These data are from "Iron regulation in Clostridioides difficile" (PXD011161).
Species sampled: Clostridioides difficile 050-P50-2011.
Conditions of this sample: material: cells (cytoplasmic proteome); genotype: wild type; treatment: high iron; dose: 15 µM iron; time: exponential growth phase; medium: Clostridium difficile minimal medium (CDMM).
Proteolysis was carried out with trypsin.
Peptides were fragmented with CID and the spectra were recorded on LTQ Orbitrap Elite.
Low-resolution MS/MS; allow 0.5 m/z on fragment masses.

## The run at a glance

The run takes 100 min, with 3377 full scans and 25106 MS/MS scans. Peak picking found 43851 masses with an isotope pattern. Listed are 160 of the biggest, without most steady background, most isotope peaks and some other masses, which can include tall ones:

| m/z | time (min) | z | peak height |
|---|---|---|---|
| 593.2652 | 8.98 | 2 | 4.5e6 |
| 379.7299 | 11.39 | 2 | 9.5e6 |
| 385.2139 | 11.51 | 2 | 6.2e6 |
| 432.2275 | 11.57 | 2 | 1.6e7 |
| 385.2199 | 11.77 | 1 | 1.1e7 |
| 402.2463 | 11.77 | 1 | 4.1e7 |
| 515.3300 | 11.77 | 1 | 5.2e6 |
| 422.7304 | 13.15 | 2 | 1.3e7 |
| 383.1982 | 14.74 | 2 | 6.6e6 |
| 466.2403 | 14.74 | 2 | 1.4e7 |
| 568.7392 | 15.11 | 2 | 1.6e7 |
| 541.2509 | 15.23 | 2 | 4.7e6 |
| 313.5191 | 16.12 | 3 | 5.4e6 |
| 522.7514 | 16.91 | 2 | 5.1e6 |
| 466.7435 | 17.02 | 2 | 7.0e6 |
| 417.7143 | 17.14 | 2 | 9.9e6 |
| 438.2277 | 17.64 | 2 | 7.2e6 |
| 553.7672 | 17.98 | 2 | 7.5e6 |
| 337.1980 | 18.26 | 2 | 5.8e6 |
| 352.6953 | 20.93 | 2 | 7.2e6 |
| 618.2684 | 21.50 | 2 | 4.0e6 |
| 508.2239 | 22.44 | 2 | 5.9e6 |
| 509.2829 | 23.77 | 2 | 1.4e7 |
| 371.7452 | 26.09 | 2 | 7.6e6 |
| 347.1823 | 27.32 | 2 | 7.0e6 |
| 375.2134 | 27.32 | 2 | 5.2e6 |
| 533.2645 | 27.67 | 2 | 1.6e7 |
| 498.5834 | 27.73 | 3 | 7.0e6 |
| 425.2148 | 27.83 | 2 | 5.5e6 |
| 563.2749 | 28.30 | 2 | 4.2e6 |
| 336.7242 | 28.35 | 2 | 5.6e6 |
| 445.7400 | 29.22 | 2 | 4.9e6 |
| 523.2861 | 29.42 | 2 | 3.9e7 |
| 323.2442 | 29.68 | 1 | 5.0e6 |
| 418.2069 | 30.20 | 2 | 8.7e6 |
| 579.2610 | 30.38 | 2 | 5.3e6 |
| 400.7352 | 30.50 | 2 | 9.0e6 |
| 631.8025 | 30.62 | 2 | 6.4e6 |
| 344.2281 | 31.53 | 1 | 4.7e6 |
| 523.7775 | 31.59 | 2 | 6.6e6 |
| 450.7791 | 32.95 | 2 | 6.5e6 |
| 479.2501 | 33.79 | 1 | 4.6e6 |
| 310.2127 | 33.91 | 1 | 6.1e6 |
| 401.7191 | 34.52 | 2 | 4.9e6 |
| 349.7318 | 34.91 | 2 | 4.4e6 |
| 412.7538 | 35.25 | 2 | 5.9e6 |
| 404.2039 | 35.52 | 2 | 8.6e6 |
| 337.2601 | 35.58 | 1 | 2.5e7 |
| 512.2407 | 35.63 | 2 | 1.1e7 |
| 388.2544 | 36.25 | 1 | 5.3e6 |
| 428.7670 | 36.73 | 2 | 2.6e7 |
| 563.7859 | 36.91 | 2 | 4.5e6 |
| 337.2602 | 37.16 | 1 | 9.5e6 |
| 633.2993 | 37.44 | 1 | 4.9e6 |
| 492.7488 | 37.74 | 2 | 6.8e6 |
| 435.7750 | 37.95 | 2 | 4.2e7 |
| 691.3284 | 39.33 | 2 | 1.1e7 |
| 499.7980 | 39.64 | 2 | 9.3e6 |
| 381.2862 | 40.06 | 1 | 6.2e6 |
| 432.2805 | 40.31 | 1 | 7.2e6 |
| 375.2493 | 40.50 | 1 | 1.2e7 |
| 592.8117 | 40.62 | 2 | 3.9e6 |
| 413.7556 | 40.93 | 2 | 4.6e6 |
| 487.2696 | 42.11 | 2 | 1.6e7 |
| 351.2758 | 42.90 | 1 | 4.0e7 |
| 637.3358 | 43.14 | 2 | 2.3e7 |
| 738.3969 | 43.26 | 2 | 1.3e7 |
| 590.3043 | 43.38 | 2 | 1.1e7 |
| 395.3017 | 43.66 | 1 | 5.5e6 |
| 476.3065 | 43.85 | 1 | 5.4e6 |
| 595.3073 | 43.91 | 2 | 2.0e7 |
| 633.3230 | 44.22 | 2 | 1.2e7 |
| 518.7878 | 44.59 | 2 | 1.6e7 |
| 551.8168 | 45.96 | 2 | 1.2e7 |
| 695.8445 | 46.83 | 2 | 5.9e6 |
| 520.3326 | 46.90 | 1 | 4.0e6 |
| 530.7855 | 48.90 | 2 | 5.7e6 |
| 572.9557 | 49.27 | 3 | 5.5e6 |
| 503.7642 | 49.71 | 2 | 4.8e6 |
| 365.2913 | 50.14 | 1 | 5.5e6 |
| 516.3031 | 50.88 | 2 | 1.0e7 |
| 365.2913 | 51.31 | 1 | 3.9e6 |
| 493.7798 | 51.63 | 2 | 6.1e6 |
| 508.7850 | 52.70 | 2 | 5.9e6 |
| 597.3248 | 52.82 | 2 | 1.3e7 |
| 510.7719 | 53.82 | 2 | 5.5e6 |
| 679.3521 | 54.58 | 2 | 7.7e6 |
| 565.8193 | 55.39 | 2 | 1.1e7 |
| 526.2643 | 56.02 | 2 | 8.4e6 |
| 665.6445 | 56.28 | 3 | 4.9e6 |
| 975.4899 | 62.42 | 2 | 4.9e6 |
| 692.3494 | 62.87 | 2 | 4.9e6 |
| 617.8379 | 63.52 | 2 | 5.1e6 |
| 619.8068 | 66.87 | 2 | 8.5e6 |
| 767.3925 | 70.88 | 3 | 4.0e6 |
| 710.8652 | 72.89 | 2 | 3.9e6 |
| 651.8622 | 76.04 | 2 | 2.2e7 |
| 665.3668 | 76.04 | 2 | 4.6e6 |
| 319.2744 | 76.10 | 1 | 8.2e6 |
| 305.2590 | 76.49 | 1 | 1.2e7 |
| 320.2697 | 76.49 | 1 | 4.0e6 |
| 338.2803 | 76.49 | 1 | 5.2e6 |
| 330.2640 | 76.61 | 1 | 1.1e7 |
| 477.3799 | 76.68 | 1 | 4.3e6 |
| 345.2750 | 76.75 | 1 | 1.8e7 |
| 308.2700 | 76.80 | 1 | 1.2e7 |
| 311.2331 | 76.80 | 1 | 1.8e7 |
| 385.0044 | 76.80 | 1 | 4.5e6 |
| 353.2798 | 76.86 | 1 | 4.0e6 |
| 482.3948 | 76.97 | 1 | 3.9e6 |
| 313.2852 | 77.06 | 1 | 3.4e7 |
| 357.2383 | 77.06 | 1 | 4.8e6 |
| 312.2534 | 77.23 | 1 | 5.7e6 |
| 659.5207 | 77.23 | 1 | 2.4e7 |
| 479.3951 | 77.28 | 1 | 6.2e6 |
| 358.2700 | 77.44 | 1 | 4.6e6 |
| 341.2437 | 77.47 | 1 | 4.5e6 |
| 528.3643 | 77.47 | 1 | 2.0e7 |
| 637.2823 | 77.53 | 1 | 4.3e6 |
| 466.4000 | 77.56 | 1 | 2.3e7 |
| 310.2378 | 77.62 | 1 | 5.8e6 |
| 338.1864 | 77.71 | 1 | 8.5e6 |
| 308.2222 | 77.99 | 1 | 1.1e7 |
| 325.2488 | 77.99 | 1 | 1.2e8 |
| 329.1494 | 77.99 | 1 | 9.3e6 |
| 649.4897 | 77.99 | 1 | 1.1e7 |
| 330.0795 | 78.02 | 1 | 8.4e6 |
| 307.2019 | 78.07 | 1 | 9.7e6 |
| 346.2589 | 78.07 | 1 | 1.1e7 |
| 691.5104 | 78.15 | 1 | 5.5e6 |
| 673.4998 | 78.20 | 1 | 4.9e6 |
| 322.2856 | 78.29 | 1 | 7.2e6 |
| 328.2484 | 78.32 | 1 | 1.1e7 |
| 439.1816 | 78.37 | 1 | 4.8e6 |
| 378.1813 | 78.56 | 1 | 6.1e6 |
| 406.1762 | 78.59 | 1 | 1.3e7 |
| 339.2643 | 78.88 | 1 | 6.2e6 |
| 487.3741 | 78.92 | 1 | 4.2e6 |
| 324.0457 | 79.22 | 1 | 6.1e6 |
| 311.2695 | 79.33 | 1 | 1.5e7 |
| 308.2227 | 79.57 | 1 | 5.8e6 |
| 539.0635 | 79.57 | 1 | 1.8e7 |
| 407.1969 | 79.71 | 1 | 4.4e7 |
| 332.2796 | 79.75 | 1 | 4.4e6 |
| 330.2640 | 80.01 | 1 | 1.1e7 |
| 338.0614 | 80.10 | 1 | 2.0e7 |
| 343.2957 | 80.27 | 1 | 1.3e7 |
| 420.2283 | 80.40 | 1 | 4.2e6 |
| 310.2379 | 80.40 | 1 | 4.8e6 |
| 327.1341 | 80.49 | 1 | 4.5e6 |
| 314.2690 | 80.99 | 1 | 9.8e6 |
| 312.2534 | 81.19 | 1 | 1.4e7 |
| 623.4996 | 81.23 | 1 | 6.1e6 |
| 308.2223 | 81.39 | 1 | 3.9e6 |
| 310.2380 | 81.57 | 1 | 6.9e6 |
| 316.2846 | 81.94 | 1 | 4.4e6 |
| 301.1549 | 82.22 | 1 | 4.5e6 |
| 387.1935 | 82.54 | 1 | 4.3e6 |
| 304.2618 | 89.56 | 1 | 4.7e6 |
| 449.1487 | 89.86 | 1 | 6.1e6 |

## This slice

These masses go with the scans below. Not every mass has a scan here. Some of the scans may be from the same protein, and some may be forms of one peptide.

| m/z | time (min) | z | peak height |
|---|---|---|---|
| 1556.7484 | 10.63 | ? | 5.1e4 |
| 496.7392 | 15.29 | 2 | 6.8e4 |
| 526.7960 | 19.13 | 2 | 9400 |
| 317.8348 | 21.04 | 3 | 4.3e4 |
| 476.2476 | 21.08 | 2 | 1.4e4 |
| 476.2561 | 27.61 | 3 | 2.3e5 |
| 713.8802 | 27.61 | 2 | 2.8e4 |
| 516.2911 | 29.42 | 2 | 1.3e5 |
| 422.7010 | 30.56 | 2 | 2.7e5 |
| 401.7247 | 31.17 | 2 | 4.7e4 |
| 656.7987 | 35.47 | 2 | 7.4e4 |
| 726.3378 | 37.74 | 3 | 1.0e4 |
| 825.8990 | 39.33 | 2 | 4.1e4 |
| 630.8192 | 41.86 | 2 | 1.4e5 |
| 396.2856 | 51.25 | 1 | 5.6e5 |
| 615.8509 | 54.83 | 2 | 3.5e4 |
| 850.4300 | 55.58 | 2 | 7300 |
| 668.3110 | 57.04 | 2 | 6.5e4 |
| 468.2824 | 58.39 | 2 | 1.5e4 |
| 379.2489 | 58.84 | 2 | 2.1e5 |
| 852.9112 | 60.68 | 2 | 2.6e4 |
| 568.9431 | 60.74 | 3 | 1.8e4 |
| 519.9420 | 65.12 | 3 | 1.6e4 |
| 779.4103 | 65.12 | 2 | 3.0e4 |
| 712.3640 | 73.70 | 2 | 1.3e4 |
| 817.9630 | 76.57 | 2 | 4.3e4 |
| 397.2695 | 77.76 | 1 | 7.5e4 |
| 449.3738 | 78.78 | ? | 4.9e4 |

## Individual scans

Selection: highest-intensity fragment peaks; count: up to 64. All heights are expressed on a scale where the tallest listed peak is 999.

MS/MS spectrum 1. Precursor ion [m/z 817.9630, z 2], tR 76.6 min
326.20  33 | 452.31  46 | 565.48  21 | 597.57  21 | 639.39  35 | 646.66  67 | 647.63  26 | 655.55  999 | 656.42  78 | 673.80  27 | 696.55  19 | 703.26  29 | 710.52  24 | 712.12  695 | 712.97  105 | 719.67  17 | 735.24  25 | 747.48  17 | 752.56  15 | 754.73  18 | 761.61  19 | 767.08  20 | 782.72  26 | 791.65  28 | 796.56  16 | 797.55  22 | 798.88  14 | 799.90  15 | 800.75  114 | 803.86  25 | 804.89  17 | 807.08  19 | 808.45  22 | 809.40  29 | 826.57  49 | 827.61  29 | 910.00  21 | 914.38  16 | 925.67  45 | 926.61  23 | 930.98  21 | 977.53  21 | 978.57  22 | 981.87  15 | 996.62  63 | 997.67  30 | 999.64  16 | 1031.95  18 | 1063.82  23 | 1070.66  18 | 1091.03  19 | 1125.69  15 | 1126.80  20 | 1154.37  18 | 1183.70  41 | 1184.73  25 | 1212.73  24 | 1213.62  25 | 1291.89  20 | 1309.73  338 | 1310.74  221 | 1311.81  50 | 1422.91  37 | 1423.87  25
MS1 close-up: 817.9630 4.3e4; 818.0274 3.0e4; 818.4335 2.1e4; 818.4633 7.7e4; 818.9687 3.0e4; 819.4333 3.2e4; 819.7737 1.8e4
Peptide matches:
1. LVLPSEAVNFLGTFK: 99%
Labelled peaks:
452.31	y4
565.48	y5
826.57	y7
925.67	y8
996.62	y9
1309.73	y12
655.55	y12²⁺
1422.91	y13
712.12	y13²⁺
326.20	b3
639.39	b6
710.52	b7
1070.66	b10
1183.70	b11
808.45	y7-H2O
978.57	y9-H2O
791.65	b8-H2O
827.61	y7 13C
926.61	y8 13C
997.67	y9 13C
1184.73	b11 13C
1310.74	y12 13C
1423.87	y13 13C

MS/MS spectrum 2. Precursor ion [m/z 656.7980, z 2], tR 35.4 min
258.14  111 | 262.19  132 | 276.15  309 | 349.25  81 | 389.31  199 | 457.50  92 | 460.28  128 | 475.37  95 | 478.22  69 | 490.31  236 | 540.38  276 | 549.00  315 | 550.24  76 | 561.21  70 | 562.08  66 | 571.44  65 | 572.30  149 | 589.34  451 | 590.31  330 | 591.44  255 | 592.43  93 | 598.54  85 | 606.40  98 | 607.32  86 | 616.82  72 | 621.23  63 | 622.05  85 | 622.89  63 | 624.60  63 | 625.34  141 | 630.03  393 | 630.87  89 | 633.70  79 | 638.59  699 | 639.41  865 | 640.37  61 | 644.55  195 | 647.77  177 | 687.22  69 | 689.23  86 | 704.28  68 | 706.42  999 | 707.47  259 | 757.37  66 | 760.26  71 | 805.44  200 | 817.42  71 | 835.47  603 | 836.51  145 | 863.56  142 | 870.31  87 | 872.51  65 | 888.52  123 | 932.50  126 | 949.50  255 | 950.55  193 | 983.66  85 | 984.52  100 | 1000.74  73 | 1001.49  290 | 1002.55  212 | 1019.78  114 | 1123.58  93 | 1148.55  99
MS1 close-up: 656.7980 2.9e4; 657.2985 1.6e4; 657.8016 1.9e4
Peptide matches:
1. ESFNEDTTIEK: 99%
Labelled peaks:
276.15	y2
389.31	y3
490.31	y4
591.44	y5
706.42	y6
835.47	y7
949.50	y8
475.37	y8²⁺
549.00	y9²⁺
478.22	b4
817.42	y7-H2O
932.50	y8-NH3
460.28	b4-H2O
589.34	b5-H2O
704.28	b6-H2O
805.44	b7-H2O
1148.55	b10-H2O
647.77	precursor-H2O²⁺
592.43	y5 13C
707.47	y6 13C
836.51	y7 13C
950.55	y8 13C

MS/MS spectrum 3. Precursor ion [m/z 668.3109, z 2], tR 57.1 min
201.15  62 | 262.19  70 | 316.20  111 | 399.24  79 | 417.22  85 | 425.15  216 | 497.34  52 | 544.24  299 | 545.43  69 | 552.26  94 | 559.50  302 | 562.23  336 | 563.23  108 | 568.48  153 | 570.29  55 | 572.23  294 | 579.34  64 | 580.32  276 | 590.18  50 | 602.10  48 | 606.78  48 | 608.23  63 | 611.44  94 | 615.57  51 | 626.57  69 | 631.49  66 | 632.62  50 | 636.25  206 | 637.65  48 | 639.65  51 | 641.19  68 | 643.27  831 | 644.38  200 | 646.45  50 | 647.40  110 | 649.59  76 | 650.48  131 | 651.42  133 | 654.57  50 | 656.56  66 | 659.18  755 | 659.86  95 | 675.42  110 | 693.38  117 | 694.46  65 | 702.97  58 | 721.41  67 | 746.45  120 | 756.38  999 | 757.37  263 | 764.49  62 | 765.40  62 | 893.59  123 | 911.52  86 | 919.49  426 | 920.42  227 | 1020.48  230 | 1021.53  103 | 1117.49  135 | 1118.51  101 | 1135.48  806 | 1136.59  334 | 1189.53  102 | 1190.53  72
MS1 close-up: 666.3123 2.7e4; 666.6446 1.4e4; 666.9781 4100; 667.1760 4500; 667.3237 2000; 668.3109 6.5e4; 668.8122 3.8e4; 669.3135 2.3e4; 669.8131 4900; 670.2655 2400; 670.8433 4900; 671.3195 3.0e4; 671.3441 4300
Peptide matches:
1. SIDTYIAM(+15.99)YDK: 99%
Labelled peaks:
262.19	y2
425.15	y3
572.23	y4
643.27	y5
756.38	y6
919.49	y7
1020.48	y8
1135.48	y9
568.48	y9²⁺
201.15	b2
316.20	b3
417.22	b4
580.32	b5
693.38	b6
764.49	b7
911.52	b8
1189.53	b10
1117.49	y9-H2O
559.50	y9-H2O²⁺
399.24	b4-H2O
562.23	b5-H2O
675.42	b6-H2O
746.45	b7-H2O
552.26	a5
659.18	precursor-H2O²⁺
563.23	b5-H2O 13C
644.38	y5 13C
694.46	b6 13C
757.37	y6 13C
920.42	y7 13C
1021.53	y8 13C
1136.59	y9 13C
1190.53	b10 13C

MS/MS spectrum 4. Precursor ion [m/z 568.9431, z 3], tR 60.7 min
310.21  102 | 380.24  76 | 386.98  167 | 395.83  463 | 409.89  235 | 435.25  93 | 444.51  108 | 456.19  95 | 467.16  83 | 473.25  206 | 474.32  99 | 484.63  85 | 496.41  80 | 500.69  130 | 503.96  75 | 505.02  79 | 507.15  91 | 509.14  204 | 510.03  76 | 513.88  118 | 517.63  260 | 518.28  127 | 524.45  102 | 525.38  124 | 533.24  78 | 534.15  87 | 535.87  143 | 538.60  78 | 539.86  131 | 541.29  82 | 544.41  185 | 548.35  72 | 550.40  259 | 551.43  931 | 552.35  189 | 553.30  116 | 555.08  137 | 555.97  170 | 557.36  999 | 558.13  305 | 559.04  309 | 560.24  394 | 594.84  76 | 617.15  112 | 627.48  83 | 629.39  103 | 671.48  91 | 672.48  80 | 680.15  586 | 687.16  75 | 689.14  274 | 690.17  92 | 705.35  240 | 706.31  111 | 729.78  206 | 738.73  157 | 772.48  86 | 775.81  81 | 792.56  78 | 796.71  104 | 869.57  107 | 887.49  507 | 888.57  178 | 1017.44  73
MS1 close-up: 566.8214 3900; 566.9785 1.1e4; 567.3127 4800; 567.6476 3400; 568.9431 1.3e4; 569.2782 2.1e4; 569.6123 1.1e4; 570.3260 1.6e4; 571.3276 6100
Peptide matches:
1. DNVTM(+15.99)QIDTVVYYK: 99%
Labelled peaks:
310.21	y2
473.25	y3
671.48	y5
772.48	y6
386.98	y6²⁺
887.49	y7
444.51	y7²⁺
500.69	y8²⁺
689.14	y11²⁺
738.73	y12²⁺
705.35	b6
409.89	b7²⁺
467.16	b8²⁺
617.15	b11²⁺
560.24	b5-NH3
687.16	b6-H2O
1017.44	b9-NH3
706.31	b6 13C
888.57	y7 13C

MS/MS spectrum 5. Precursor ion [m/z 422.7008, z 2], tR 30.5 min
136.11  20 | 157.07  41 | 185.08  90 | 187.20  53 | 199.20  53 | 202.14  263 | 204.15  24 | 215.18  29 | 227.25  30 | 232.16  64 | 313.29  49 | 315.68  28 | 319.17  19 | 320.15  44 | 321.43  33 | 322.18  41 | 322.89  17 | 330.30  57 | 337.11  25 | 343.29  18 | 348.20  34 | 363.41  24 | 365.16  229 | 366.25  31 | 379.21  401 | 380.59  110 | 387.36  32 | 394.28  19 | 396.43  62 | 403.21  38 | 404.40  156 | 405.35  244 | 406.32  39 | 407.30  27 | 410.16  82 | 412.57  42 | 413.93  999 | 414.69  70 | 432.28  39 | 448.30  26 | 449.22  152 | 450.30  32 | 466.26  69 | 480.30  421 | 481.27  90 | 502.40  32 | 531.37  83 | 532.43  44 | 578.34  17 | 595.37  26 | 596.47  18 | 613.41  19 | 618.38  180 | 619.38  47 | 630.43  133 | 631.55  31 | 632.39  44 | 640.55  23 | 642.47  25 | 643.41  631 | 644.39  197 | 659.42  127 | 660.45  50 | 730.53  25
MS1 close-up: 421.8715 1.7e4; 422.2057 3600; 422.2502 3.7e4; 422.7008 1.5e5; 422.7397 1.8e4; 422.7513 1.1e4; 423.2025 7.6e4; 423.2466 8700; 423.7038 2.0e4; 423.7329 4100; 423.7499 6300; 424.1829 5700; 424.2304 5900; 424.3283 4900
Peptide matches:
1. SNYTFGR: 95%
Labelled peaks:
232.16	y2
379.21	y3
480.30	y4
643.41	y5
202.14	b2
365.16	b3
466.26	b4
215.18	y2-NH3
185.08	b2-NH3
348.20	b3-NH3
448.30	b4-H2O
449.22	b4-NH3
595.37	b5-H2O
337.11	a3
413.93	precursor-H2O²⁺
136.11	imm Y
366.25	b3 13C
450.30	b4-NH3 13C
481.27	y4 13C
644.39	y5 13C

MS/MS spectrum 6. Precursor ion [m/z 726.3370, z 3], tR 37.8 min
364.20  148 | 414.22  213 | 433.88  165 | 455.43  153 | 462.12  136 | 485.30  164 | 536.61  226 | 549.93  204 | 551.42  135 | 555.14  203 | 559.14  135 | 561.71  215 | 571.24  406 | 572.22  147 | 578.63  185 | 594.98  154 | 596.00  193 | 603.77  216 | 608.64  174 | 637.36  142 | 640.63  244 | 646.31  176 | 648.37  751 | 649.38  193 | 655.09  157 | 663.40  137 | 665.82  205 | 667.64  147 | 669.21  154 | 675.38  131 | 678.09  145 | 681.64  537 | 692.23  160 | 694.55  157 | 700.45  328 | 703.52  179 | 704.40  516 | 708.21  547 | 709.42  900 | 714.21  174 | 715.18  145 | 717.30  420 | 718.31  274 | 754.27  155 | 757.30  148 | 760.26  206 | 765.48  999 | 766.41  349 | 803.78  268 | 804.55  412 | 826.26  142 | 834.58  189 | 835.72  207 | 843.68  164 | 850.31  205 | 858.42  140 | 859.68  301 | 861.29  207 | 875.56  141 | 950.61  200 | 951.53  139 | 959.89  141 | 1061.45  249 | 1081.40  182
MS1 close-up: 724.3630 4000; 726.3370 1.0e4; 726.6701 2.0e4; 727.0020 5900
Peptide matches:
1. SQNLQSNNTEGENLGESDIK: 90%
Labelled peaks:
462.12	y4
648.37	y6
875.56	y8
1061.45	y10
596.00	y11²⁺
646.31	y12²⁺
703.52	y13²⁺
760.26	y14²⁺
803.78	y15²⁺
571.24	b5
765.48	b14²⁺
754.27	b7-H2O
572.22	b5 13C
649.38	y6 13C

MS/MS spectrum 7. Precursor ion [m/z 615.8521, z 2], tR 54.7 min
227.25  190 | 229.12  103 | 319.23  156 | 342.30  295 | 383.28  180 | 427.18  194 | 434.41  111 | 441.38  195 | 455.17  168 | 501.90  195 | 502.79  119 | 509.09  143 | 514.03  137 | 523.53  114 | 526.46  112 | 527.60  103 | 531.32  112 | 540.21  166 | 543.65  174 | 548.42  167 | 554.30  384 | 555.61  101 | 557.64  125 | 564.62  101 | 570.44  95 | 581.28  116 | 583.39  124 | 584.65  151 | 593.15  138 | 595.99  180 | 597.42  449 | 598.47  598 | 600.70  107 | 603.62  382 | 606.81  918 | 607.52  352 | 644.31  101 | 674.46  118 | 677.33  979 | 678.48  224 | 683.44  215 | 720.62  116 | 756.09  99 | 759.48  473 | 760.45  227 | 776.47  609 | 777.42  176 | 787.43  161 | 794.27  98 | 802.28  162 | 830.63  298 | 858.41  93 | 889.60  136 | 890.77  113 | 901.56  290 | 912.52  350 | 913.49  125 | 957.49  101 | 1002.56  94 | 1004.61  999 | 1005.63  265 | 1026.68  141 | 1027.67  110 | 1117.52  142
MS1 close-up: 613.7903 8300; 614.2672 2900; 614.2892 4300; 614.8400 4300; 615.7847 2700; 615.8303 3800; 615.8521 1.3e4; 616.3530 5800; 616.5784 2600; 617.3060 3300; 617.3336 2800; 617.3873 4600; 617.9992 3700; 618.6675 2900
Peptide matches:
1. ILDLVENSSIK: 99%
Labelled peaks:
434.41	y4
548.42	y5
677.33	y6
776.47	y7
889.60	y8
1004.61	y9
1117.52	y10
227.25	b2
342.30	b3
554.30	b5
683.44	b6
531.32	y5-NH3
759.48	y7-NH3
606.81	precursor-H2O²⁺
678.48	y6 13C
760.45	y7-NH3 13C
777.42	y7 13C
1005.63	y9 13C

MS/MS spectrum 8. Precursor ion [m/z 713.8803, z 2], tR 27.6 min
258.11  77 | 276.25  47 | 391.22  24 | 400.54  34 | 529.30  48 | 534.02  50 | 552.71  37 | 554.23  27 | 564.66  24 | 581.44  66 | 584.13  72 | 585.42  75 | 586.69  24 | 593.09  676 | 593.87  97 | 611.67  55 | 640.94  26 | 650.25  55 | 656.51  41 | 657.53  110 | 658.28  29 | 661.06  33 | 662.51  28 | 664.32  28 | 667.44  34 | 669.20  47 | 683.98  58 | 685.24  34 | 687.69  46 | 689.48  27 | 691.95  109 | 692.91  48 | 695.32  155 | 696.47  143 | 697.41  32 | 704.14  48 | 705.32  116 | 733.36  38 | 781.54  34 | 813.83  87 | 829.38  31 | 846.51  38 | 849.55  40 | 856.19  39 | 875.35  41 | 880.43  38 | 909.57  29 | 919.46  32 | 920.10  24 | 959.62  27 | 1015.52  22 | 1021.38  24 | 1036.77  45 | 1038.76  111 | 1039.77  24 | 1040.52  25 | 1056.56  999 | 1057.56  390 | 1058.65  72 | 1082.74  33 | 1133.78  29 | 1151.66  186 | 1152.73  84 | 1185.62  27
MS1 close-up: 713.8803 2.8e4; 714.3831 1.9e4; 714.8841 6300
Peptide matches:
1. IEKPINNNLDEK: 99%
Labelled peaks:
276.25	y2
391.22	y3
846.51	y7
959.62	y8
1056.56	y9
593.09	y10²⁺
657.53	y11²⁺
581.44	b5
695.32	b6
1036.77	b9
1151.66	b10
258.11	y2-H2O
829.38	y7-NH3
1133.78	b10-H2O
1057.56	y9 13C
1152.73	b10 13C

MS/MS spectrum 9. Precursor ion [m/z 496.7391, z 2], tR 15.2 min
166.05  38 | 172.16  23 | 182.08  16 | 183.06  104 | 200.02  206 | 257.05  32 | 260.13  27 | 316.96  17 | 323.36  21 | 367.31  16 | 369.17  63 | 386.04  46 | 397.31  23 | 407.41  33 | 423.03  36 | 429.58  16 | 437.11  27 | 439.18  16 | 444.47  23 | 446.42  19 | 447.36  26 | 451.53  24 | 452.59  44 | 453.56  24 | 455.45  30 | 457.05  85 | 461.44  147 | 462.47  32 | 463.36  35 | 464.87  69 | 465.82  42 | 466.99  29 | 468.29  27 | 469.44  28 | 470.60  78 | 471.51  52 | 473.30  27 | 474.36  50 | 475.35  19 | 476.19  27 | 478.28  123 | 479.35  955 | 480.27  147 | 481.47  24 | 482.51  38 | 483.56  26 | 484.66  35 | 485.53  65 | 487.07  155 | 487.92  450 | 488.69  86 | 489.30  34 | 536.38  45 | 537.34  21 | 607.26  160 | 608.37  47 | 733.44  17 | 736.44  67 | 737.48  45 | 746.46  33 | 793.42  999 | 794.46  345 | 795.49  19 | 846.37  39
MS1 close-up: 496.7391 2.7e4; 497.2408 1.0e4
Peptide matches:
1. AQGEAEM(+15.99)IK: 99%
Labelled peaks:
260.13	y2
536.38	y4
607.26	y5
736.44	y6
793.42	y7
461.44	y8²⁺
200.02	b2
257.05	b3
386.04	b4
457.05	b5
846.37	b8
182.08	b2-H2O
183.06	b2-NH3
439.18	b5-H2O
172.16	a2
487.92	precursor-H2O²⁺
537.34	y4 13C
608.37	y5 13C
794.46	y7 13C

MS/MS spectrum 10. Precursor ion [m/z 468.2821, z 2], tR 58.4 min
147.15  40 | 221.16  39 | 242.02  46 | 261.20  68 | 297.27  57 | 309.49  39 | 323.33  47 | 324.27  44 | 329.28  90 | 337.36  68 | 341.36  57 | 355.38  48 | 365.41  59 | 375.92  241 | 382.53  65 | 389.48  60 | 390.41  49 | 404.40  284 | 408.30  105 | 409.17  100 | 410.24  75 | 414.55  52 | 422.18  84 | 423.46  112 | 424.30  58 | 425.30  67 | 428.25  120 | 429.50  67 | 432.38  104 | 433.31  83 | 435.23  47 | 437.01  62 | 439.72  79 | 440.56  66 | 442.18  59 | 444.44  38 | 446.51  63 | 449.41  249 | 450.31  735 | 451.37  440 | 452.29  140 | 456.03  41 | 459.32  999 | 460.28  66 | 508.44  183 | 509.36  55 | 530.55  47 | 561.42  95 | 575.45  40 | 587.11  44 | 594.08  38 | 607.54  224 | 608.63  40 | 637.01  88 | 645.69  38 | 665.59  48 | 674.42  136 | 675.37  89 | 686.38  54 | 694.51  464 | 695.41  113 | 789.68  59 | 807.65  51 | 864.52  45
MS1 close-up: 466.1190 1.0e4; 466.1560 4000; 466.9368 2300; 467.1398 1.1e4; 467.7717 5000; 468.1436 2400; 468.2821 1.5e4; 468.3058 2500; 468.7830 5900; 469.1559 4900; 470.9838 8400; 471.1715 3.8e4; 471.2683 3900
Peptide matches:
1. AGLSVFTIK: 99%
Labelled peaks:
147.15	y1
508.44	y4
607.54	y5
694.51	y6
807.65	y7
404.40	y7²⁺
864.52	y8
329.28	b4
428.25	b5
575.45	b6
459.32	precursor-H2O²⁺
509.36	y4 13C
608.63	y5 13C
695.41	y6 13C

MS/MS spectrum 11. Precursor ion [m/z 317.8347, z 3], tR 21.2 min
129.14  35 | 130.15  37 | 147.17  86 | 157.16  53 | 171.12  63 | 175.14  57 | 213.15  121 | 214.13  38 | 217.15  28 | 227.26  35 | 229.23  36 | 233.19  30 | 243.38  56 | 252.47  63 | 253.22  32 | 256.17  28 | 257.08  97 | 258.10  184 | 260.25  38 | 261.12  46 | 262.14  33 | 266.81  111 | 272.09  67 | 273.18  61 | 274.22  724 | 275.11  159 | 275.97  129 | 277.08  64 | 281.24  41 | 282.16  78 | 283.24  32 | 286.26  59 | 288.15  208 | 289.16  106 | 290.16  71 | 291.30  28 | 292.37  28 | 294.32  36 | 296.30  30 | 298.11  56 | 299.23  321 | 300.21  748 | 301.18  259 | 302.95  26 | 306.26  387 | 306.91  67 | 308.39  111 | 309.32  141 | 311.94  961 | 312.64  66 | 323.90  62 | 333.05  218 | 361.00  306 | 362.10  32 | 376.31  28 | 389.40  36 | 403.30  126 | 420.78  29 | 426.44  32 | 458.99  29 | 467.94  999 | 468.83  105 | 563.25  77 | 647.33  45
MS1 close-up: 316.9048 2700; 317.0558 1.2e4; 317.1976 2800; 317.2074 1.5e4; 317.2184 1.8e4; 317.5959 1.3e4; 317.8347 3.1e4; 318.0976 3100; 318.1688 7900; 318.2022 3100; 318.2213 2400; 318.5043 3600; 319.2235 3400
Peptide matches:
1. QKYEDLR: 90%
Labelled peaks:
175.14	y1
288.15	y2
266.81	y4²⁺
257.08	b2
333.05	b5²⁺
311.94	precursor-H2O³⁺

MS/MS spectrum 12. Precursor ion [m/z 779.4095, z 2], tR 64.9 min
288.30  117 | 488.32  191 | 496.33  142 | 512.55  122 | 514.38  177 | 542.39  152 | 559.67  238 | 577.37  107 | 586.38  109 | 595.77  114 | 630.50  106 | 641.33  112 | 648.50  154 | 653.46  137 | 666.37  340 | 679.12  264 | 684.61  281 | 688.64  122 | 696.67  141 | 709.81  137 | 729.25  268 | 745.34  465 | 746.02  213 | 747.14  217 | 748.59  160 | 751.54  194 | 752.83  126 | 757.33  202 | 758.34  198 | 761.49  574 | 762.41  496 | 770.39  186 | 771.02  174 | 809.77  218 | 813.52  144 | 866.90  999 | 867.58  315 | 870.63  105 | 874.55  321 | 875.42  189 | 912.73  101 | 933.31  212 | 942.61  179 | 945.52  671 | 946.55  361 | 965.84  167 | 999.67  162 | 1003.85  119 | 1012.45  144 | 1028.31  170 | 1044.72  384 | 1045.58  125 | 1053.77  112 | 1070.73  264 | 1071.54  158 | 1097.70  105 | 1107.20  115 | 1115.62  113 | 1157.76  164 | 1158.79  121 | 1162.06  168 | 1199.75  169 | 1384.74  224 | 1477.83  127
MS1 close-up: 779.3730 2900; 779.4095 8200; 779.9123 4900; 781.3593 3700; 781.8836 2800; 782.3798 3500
Peptide matches:
1. ESAILVAEGEAEAIR: 99%
Labelled peaks:
488.32	y4
559.67	y5
688.64	y6
745.34	y7
874.55	y8
945.52	y9
1044.72	y10
1157.76	y11
514.38	b5
684.61	b7
813.52	b8
870.63	b9
999.67	b10
1070.73	b11
1199.75	b12
542.39	y5-NH3
496.33	b5-H2O
666.37	b7-H2O
288.30	b3 or y2
770.39	precursor-H2O²⁺
875.42	y8 13C
946.55	y9 13C
1045.58	y10 13C
1071.54	b11 13C
1158.79	y11 13C

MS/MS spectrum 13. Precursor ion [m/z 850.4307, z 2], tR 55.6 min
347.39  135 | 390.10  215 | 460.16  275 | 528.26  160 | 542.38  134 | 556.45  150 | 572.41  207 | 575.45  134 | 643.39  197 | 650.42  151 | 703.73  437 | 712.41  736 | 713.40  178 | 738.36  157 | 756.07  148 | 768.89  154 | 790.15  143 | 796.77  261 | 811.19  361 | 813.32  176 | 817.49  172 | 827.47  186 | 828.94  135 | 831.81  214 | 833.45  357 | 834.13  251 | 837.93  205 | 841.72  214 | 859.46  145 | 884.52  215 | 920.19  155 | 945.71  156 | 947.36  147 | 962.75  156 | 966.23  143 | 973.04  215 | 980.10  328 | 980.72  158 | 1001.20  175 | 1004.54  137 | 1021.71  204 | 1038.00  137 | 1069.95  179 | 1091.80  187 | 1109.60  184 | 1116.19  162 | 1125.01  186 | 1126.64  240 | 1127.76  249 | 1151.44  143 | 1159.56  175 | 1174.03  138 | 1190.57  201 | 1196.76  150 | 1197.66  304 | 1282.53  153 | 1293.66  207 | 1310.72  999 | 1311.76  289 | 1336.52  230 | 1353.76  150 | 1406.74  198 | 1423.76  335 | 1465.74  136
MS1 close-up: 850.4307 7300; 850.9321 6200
Peptide matches:
1. YIINSENQYDIISK: 99%
Labelled peaks:
460.16	y4
575.45	y5
738.36	y6
980.10	y8
1109.60	y9
1310.72	y11
1423.76	y12
712.41	y12²⁺
768.89	y13²⁺
390.10	b3
834.13	b7
1336.52	b11-NH3
1311.76	y11 13C

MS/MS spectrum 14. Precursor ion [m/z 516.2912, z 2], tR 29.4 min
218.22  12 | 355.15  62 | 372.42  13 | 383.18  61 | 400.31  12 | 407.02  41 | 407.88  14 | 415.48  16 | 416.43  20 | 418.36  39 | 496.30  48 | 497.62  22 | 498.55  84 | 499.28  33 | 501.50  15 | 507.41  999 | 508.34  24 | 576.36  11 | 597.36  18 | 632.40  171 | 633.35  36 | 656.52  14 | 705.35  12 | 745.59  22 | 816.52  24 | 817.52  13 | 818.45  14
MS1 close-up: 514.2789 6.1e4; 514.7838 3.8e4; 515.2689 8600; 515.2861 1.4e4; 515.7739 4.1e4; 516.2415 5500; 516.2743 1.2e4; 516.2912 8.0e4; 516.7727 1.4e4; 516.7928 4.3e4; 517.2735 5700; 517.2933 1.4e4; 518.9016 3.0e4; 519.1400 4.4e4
Peptide matches:
1. QSAILTAEAK: 99%
Labelled peaks:
218.22	y2
418.36	y4
632.40	y6
745.59	y7
816.52	y8
383.18	b4-NH3
496.30	b5-NH3
507.41	precursor-H2O²⁺
633.35	y6 13C
817.52	y8 13C

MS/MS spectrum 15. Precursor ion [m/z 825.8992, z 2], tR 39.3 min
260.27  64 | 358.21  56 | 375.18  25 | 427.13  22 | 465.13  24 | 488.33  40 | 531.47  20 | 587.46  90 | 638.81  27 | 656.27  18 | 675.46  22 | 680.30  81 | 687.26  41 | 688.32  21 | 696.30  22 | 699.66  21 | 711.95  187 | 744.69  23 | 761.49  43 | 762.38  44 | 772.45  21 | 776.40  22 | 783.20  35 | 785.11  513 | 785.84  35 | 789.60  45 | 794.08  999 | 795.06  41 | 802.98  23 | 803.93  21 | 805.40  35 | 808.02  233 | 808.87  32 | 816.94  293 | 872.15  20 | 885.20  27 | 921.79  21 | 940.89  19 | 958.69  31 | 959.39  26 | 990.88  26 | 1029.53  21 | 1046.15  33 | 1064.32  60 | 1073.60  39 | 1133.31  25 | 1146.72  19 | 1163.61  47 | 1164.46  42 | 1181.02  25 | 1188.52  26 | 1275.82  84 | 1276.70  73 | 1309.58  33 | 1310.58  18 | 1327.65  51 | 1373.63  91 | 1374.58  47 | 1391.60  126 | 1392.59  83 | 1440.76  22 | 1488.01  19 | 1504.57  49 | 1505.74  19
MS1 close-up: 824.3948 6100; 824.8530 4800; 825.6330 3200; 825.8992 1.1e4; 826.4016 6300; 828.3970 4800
Peptide matches:
1. EVM(+15.99)SDDNKEVLDIK: 99%
Labelled peaks:
260.27	y2
375.18	y3
488.33	y4
587.46	y5
958.69	y8
1073.60	y9
1275.82	y11
711.95	y12²⁺
761.49	y13²⁺
1064.32	b9
1163.61	b10
1391.60	b12
675.46	b6-H2O
1373.63	b12-H2O
816.94	precursor-H2O²⁺
1164.46	b10 13C
1392.59	b12 13C

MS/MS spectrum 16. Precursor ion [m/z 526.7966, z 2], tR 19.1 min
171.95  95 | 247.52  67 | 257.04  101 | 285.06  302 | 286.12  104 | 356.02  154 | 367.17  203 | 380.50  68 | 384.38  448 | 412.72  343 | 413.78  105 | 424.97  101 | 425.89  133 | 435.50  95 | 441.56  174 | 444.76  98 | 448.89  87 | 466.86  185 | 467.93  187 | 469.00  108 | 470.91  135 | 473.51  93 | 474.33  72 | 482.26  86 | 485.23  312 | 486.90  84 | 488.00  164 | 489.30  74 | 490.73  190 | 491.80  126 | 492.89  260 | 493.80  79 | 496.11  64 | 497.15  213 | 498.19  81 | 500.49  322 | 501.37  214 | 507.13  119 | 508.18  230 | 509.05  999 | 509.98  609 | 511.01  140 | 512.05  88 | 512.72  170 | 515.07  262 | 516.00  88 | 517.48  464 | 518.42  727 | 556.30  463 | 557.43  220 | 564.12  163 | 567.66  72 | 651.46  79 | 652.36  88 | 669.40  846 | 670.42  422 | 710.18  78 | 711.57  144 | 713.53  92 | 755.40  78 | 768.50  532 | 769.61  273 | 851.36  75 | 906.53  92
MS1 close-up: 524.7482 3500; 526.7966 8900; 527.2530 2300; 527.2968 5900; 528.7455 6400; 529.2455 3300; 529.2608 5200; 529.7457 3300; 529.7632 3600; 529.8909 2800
Peptide matches:
1. GNIVIASNHK: 99%
Labelled peaks:
485.23	y4
556.30	y5
669.40	y6
768.50	y7
441.56	y8²⁺
171.95	b2
285.06	b3
384.38	b4
497.15	b5
906.53	b9
651.46	y6-H2O
652.36	y6-NH3
489.30	y9-H2O²⁺
367.17	b4-NH3
517.48	precursor-H2O²⁺
498.19	b5 13C
557.43	y5 13C
670.42	y6 13C
769.61	y7 13C

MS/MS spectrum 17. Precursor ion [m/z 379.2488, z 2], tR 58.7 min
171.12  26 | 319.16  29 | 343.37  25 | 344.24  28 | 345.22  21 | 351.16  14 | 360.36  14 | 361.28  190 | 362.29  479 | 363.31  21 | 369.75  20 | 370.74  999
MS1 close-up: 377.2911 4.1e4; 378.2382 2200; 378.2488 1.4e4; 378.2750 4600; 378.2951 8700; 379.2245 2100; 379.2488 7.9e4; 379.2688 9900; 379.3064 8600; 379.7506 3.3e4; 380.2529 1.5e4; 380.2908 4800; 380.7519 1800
Peptide matches: none found

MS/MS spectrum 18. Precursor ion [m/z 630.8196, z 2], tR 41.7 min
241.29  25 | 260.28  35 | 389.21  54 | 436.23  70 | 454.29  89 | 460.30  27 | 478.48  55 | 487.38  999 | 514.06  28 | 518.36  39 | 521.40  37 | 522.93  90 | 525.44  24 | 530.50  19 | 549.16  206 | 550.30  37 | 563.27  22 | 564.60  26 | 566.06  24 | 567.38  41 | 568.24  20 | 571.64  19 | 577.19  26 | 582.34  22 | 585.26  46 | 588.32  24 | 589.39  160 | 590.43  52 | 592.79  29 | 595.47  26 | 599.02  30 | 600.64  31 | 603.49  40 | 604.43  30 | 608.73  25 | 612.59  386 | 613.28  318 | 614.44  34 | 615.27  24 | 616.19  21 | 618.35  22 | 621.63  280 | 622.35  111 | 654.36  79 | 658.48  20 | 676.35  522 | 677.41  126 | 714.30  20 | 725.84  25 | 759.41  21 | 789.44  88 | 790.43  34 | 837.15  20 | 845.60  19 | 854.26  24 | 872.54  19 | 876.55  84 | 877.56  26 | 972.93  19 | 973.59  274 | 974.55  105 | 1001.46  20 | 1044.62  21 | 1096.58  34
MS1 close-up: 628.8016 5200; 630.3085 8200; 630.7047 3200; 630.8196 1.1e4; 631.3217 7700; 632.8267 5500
Peptide matches:
1. ESAPSLSAEELK: 99%
Labelled peaks:
389.21	y3
518.36	y4
589.39	y5
676.35	y6
789.44	y7
876.55	y8
973.59	y9
487.38	y9²⁺
1044.62	y10
522.93	y10²⁺
585.26	b6
1001.46	b10
454.29	b5-H2O
567.38	b6-H2O
654.36	b7-H2O
1096.58	b11-H2O
621.63	precursor-H2O²⁺
568.24	b6-H2O 13C
590.43	y5 13C
677.41	y6 13C
790.43	y7 13C
877.56	y8 13C
974.55	y9 13C

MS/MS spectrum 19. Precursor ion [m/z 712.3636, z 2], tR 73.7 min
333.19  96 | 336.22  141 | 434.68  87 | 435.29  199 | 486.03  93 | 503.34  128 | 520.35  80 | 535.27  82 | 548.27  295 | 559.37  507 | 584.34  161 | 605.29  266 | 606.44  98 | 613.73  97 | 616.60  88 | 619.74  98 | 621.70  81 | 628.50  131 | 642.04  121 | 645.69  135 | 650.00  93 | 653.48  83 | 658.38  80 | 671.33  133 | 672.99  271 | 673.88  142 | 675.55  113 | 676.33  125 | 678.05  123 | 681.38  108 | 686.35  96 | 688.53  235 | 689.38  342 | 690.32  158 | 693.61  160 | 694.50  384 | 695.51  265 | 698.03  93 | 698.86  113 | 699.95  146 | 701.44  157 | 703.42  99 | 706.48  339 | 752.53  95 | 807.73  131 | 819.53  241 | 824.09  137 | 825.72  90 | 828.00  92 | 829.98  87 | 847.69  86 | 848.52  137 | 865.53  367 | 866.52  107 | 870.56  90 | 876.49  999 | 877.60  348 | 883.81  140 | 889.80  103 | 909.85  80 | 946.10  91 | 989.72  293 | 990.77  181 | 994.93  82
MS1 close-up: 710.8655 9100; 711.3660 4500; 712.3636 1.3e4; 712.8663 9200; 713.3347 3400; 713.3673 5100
Peptide matches:
1. DGYVLGIFPEGTR: 99%
Labelled peaks:
333.19	y3
559.37	y5
706.48	y6
819.53	y7
876.49	y8
989.72	y9
336.22	b3
435.29	b4
548.27	b5
605.29	b6
865.53	b8
689.38	y6-NH3
520.35	a5
703.42	precursor-H2O²⁺
606.44	b6 13C
690.32	y6-NH3 13C
866.52	b8 13C
877.60	y8 13C
990.77	y9 13C

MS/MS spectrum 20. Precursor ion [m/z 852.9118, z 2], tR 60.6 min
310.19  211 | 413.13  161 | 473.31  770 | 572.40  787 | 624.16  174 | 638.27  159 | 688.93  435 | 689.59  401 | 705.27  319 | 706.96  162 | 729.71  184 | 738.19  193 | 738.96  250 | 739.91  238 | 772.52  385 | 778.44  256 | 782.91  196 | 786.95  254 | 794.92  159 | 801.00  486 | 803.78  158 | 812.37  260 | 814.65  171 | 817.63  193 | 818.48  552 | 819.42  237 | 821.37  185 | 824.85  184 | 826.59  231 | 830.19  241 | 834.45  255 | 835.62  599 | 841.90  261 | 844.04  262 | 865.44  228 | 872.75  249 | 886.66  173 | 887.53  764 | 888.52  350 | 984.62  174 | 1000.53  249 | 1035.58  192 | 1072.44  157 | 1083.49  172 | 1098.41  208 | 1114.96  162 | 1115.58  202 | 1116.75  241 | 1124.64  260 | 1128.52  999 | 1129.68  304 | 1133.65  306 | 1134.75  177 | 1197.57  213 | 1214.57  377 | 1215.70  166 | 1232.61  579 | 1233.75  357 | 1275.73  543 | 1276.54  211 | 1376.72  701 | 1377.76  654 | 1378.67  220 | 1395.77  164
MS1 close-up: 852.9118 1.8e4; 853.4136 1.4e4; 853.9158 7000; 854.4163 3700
Same neutral mass as scan 4, at another charge and at about the same time. Recurring here: scan 4's b6, y2, y3, y6, y7 and y11²⁺.
Peptide matches:
1. DNVTM(+15.99)QIDTVVYYK: 99%
Labelled peaks:
310.19	y2
473.31	y3
572.40	y4
772.52	y6
887.53	y7
1000.53	y8
1128.52	y9
1275.73	y10
1376.72	y11
688.93	y11²⁺
705.27	b6
818.48	b7
1133.65	b10
1232.61	b11
1395.77	b12
1115.58	b10-H2O
844.04	precursor-H2O²⁺
819.42	b7 13C
888.52	y7 13C
1129.68	y9 13C
1134.75	b10 13C
1233.75	b11 13C
1276.54	y10 13C
1377.76	y11 13C

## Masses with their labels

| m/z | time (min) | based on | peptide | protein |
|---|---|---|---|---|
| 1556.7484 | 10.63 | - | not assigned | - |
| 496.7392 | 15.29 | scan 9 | AQGEAEM(+15.99)IK | Band 7 domain-containing protein (A0A069AU23) |
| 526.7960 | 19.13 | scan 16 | GNIVIASNHK | 1-acyl-sn-glycerol-3-phosphate acyltransferase (A0A9P3TWR3) |
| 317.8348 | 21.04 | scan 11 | QKYEDLR | Sporulation protein (Q183F0) |
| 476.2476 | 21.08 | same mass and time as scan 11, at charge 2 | QKYEDLR | Sporulation protein (Q183F0) |
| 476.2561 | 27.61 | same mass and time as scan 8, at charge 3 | IEKPINNNLDEK | Sporulation protein (Q183F0) |
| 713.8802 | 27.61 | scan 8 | IEKPINNNLDEK | Sporulation protein (Q183F0) |
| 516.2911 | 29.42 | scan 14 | QSAILTAEAK | Band 7 domain-containing protein (A0A069AU23) |
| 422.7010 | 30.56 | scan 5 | SNYTFGR | Membrane protein (A0AAX3H1P0) |
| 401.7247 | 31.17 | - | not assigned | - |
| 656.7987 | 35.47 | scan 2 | ESFNEDTTIEK | copB |
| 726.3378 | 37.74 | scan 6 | SQNLQSNNTEGENLGESDIK | Peptidase (A0A9P3TWQ1) |
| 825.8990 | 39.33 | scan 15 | EVM(+15.99)SDDNKEVLDIK | Band 7 domain-containing protein (A0A069AU23) |
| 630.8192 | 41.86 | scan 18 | ESAPSLSAEELK | Sporulation protein (Q183F0) |
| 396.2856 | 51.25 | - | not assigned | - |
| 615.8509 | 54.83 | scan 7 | ILDLVENSSIK | copB |
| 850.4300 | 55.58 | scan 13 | YIINSENQYDIISK | Peptidase (A0A9P3TWQ1) |
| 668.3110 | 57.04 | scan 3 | SIDTYIAM(+15.99)YDK | Sporulation protein (Q183F0) |
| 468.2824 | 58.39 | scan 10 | AGLSVFTIK | 1-acyl-sn-glycerol-3-phosphate acyltransferase (A0A9P3TWR3) |
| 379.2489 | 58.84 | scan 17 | not assigned | - |
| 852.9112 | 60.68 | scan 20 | DNVTM(+15.99)QIDTVVYYK | Band 7 domain-containing protein (A0A069AU23) |
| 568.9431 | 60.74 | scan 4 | DNVTM(+15.99)QIDTVVYYK | Band 7 domain-containing protein (A0A069AU23) |
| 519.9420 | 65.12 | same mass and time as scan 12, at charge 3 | ESAILVAEGEAEAIR | Band 7 domain-containing protein (A0A069AU23) |
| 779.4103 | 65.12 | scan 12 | ESAILVAEGEAEAIR | Band 7 domain-containing protein (A0A069AU23) |
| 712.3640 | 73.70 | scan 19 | DGYVLGIFPEGTR | 1-acyl-sn-glycerol-3-phosphate acyltransferase (A0A9P3TWR3) |
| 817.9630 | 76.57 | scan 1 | LVLPSEAVNFLGTFK | Band 7 domain-containing protein (A0A069AU23) |
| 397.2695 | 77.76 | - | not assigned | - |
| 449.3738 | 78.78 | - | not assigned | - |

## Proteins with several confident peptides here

- Scans 1, 4, 9, 12, 14, 15 and 20: 6 peptides of Band 7 domain-containing protein (BN1095_630004, A0A069AU23). These scans cover residues 80-93, 208-217, 230-244, 251-259, 305-319 and 323-336 of its 347 residues.
- Scans 2 and 7: 2 peptides of Copper(I)-transporting ATPase (copB, A0A068ZY82). These scans cover residues 53-63 and 391-401 of its 795 residues.
- Scans 3, 8, 11 and 18: 4 peptides of Sporulation protein (CD630_27170, Q183F0). These scans cover residues 528-539, 781-791 and 802-820 of its 847 residues.
- Scans 6 and 13: 2 peptides of Peptidase (KRQ00_002771, A0A9P3TWQ1). These scans cover residues 59-78 and 173-186 of its 354 residues.
- Scans 10, 16 and 19: 3 peptides of 1-acyl-sn-glycerol-3-phosphate acyltransferase (KRQ00_001316, A0A9P3TWR3). These scans cover residues 33-42, 104-116 and 127-135 of its 198 residues.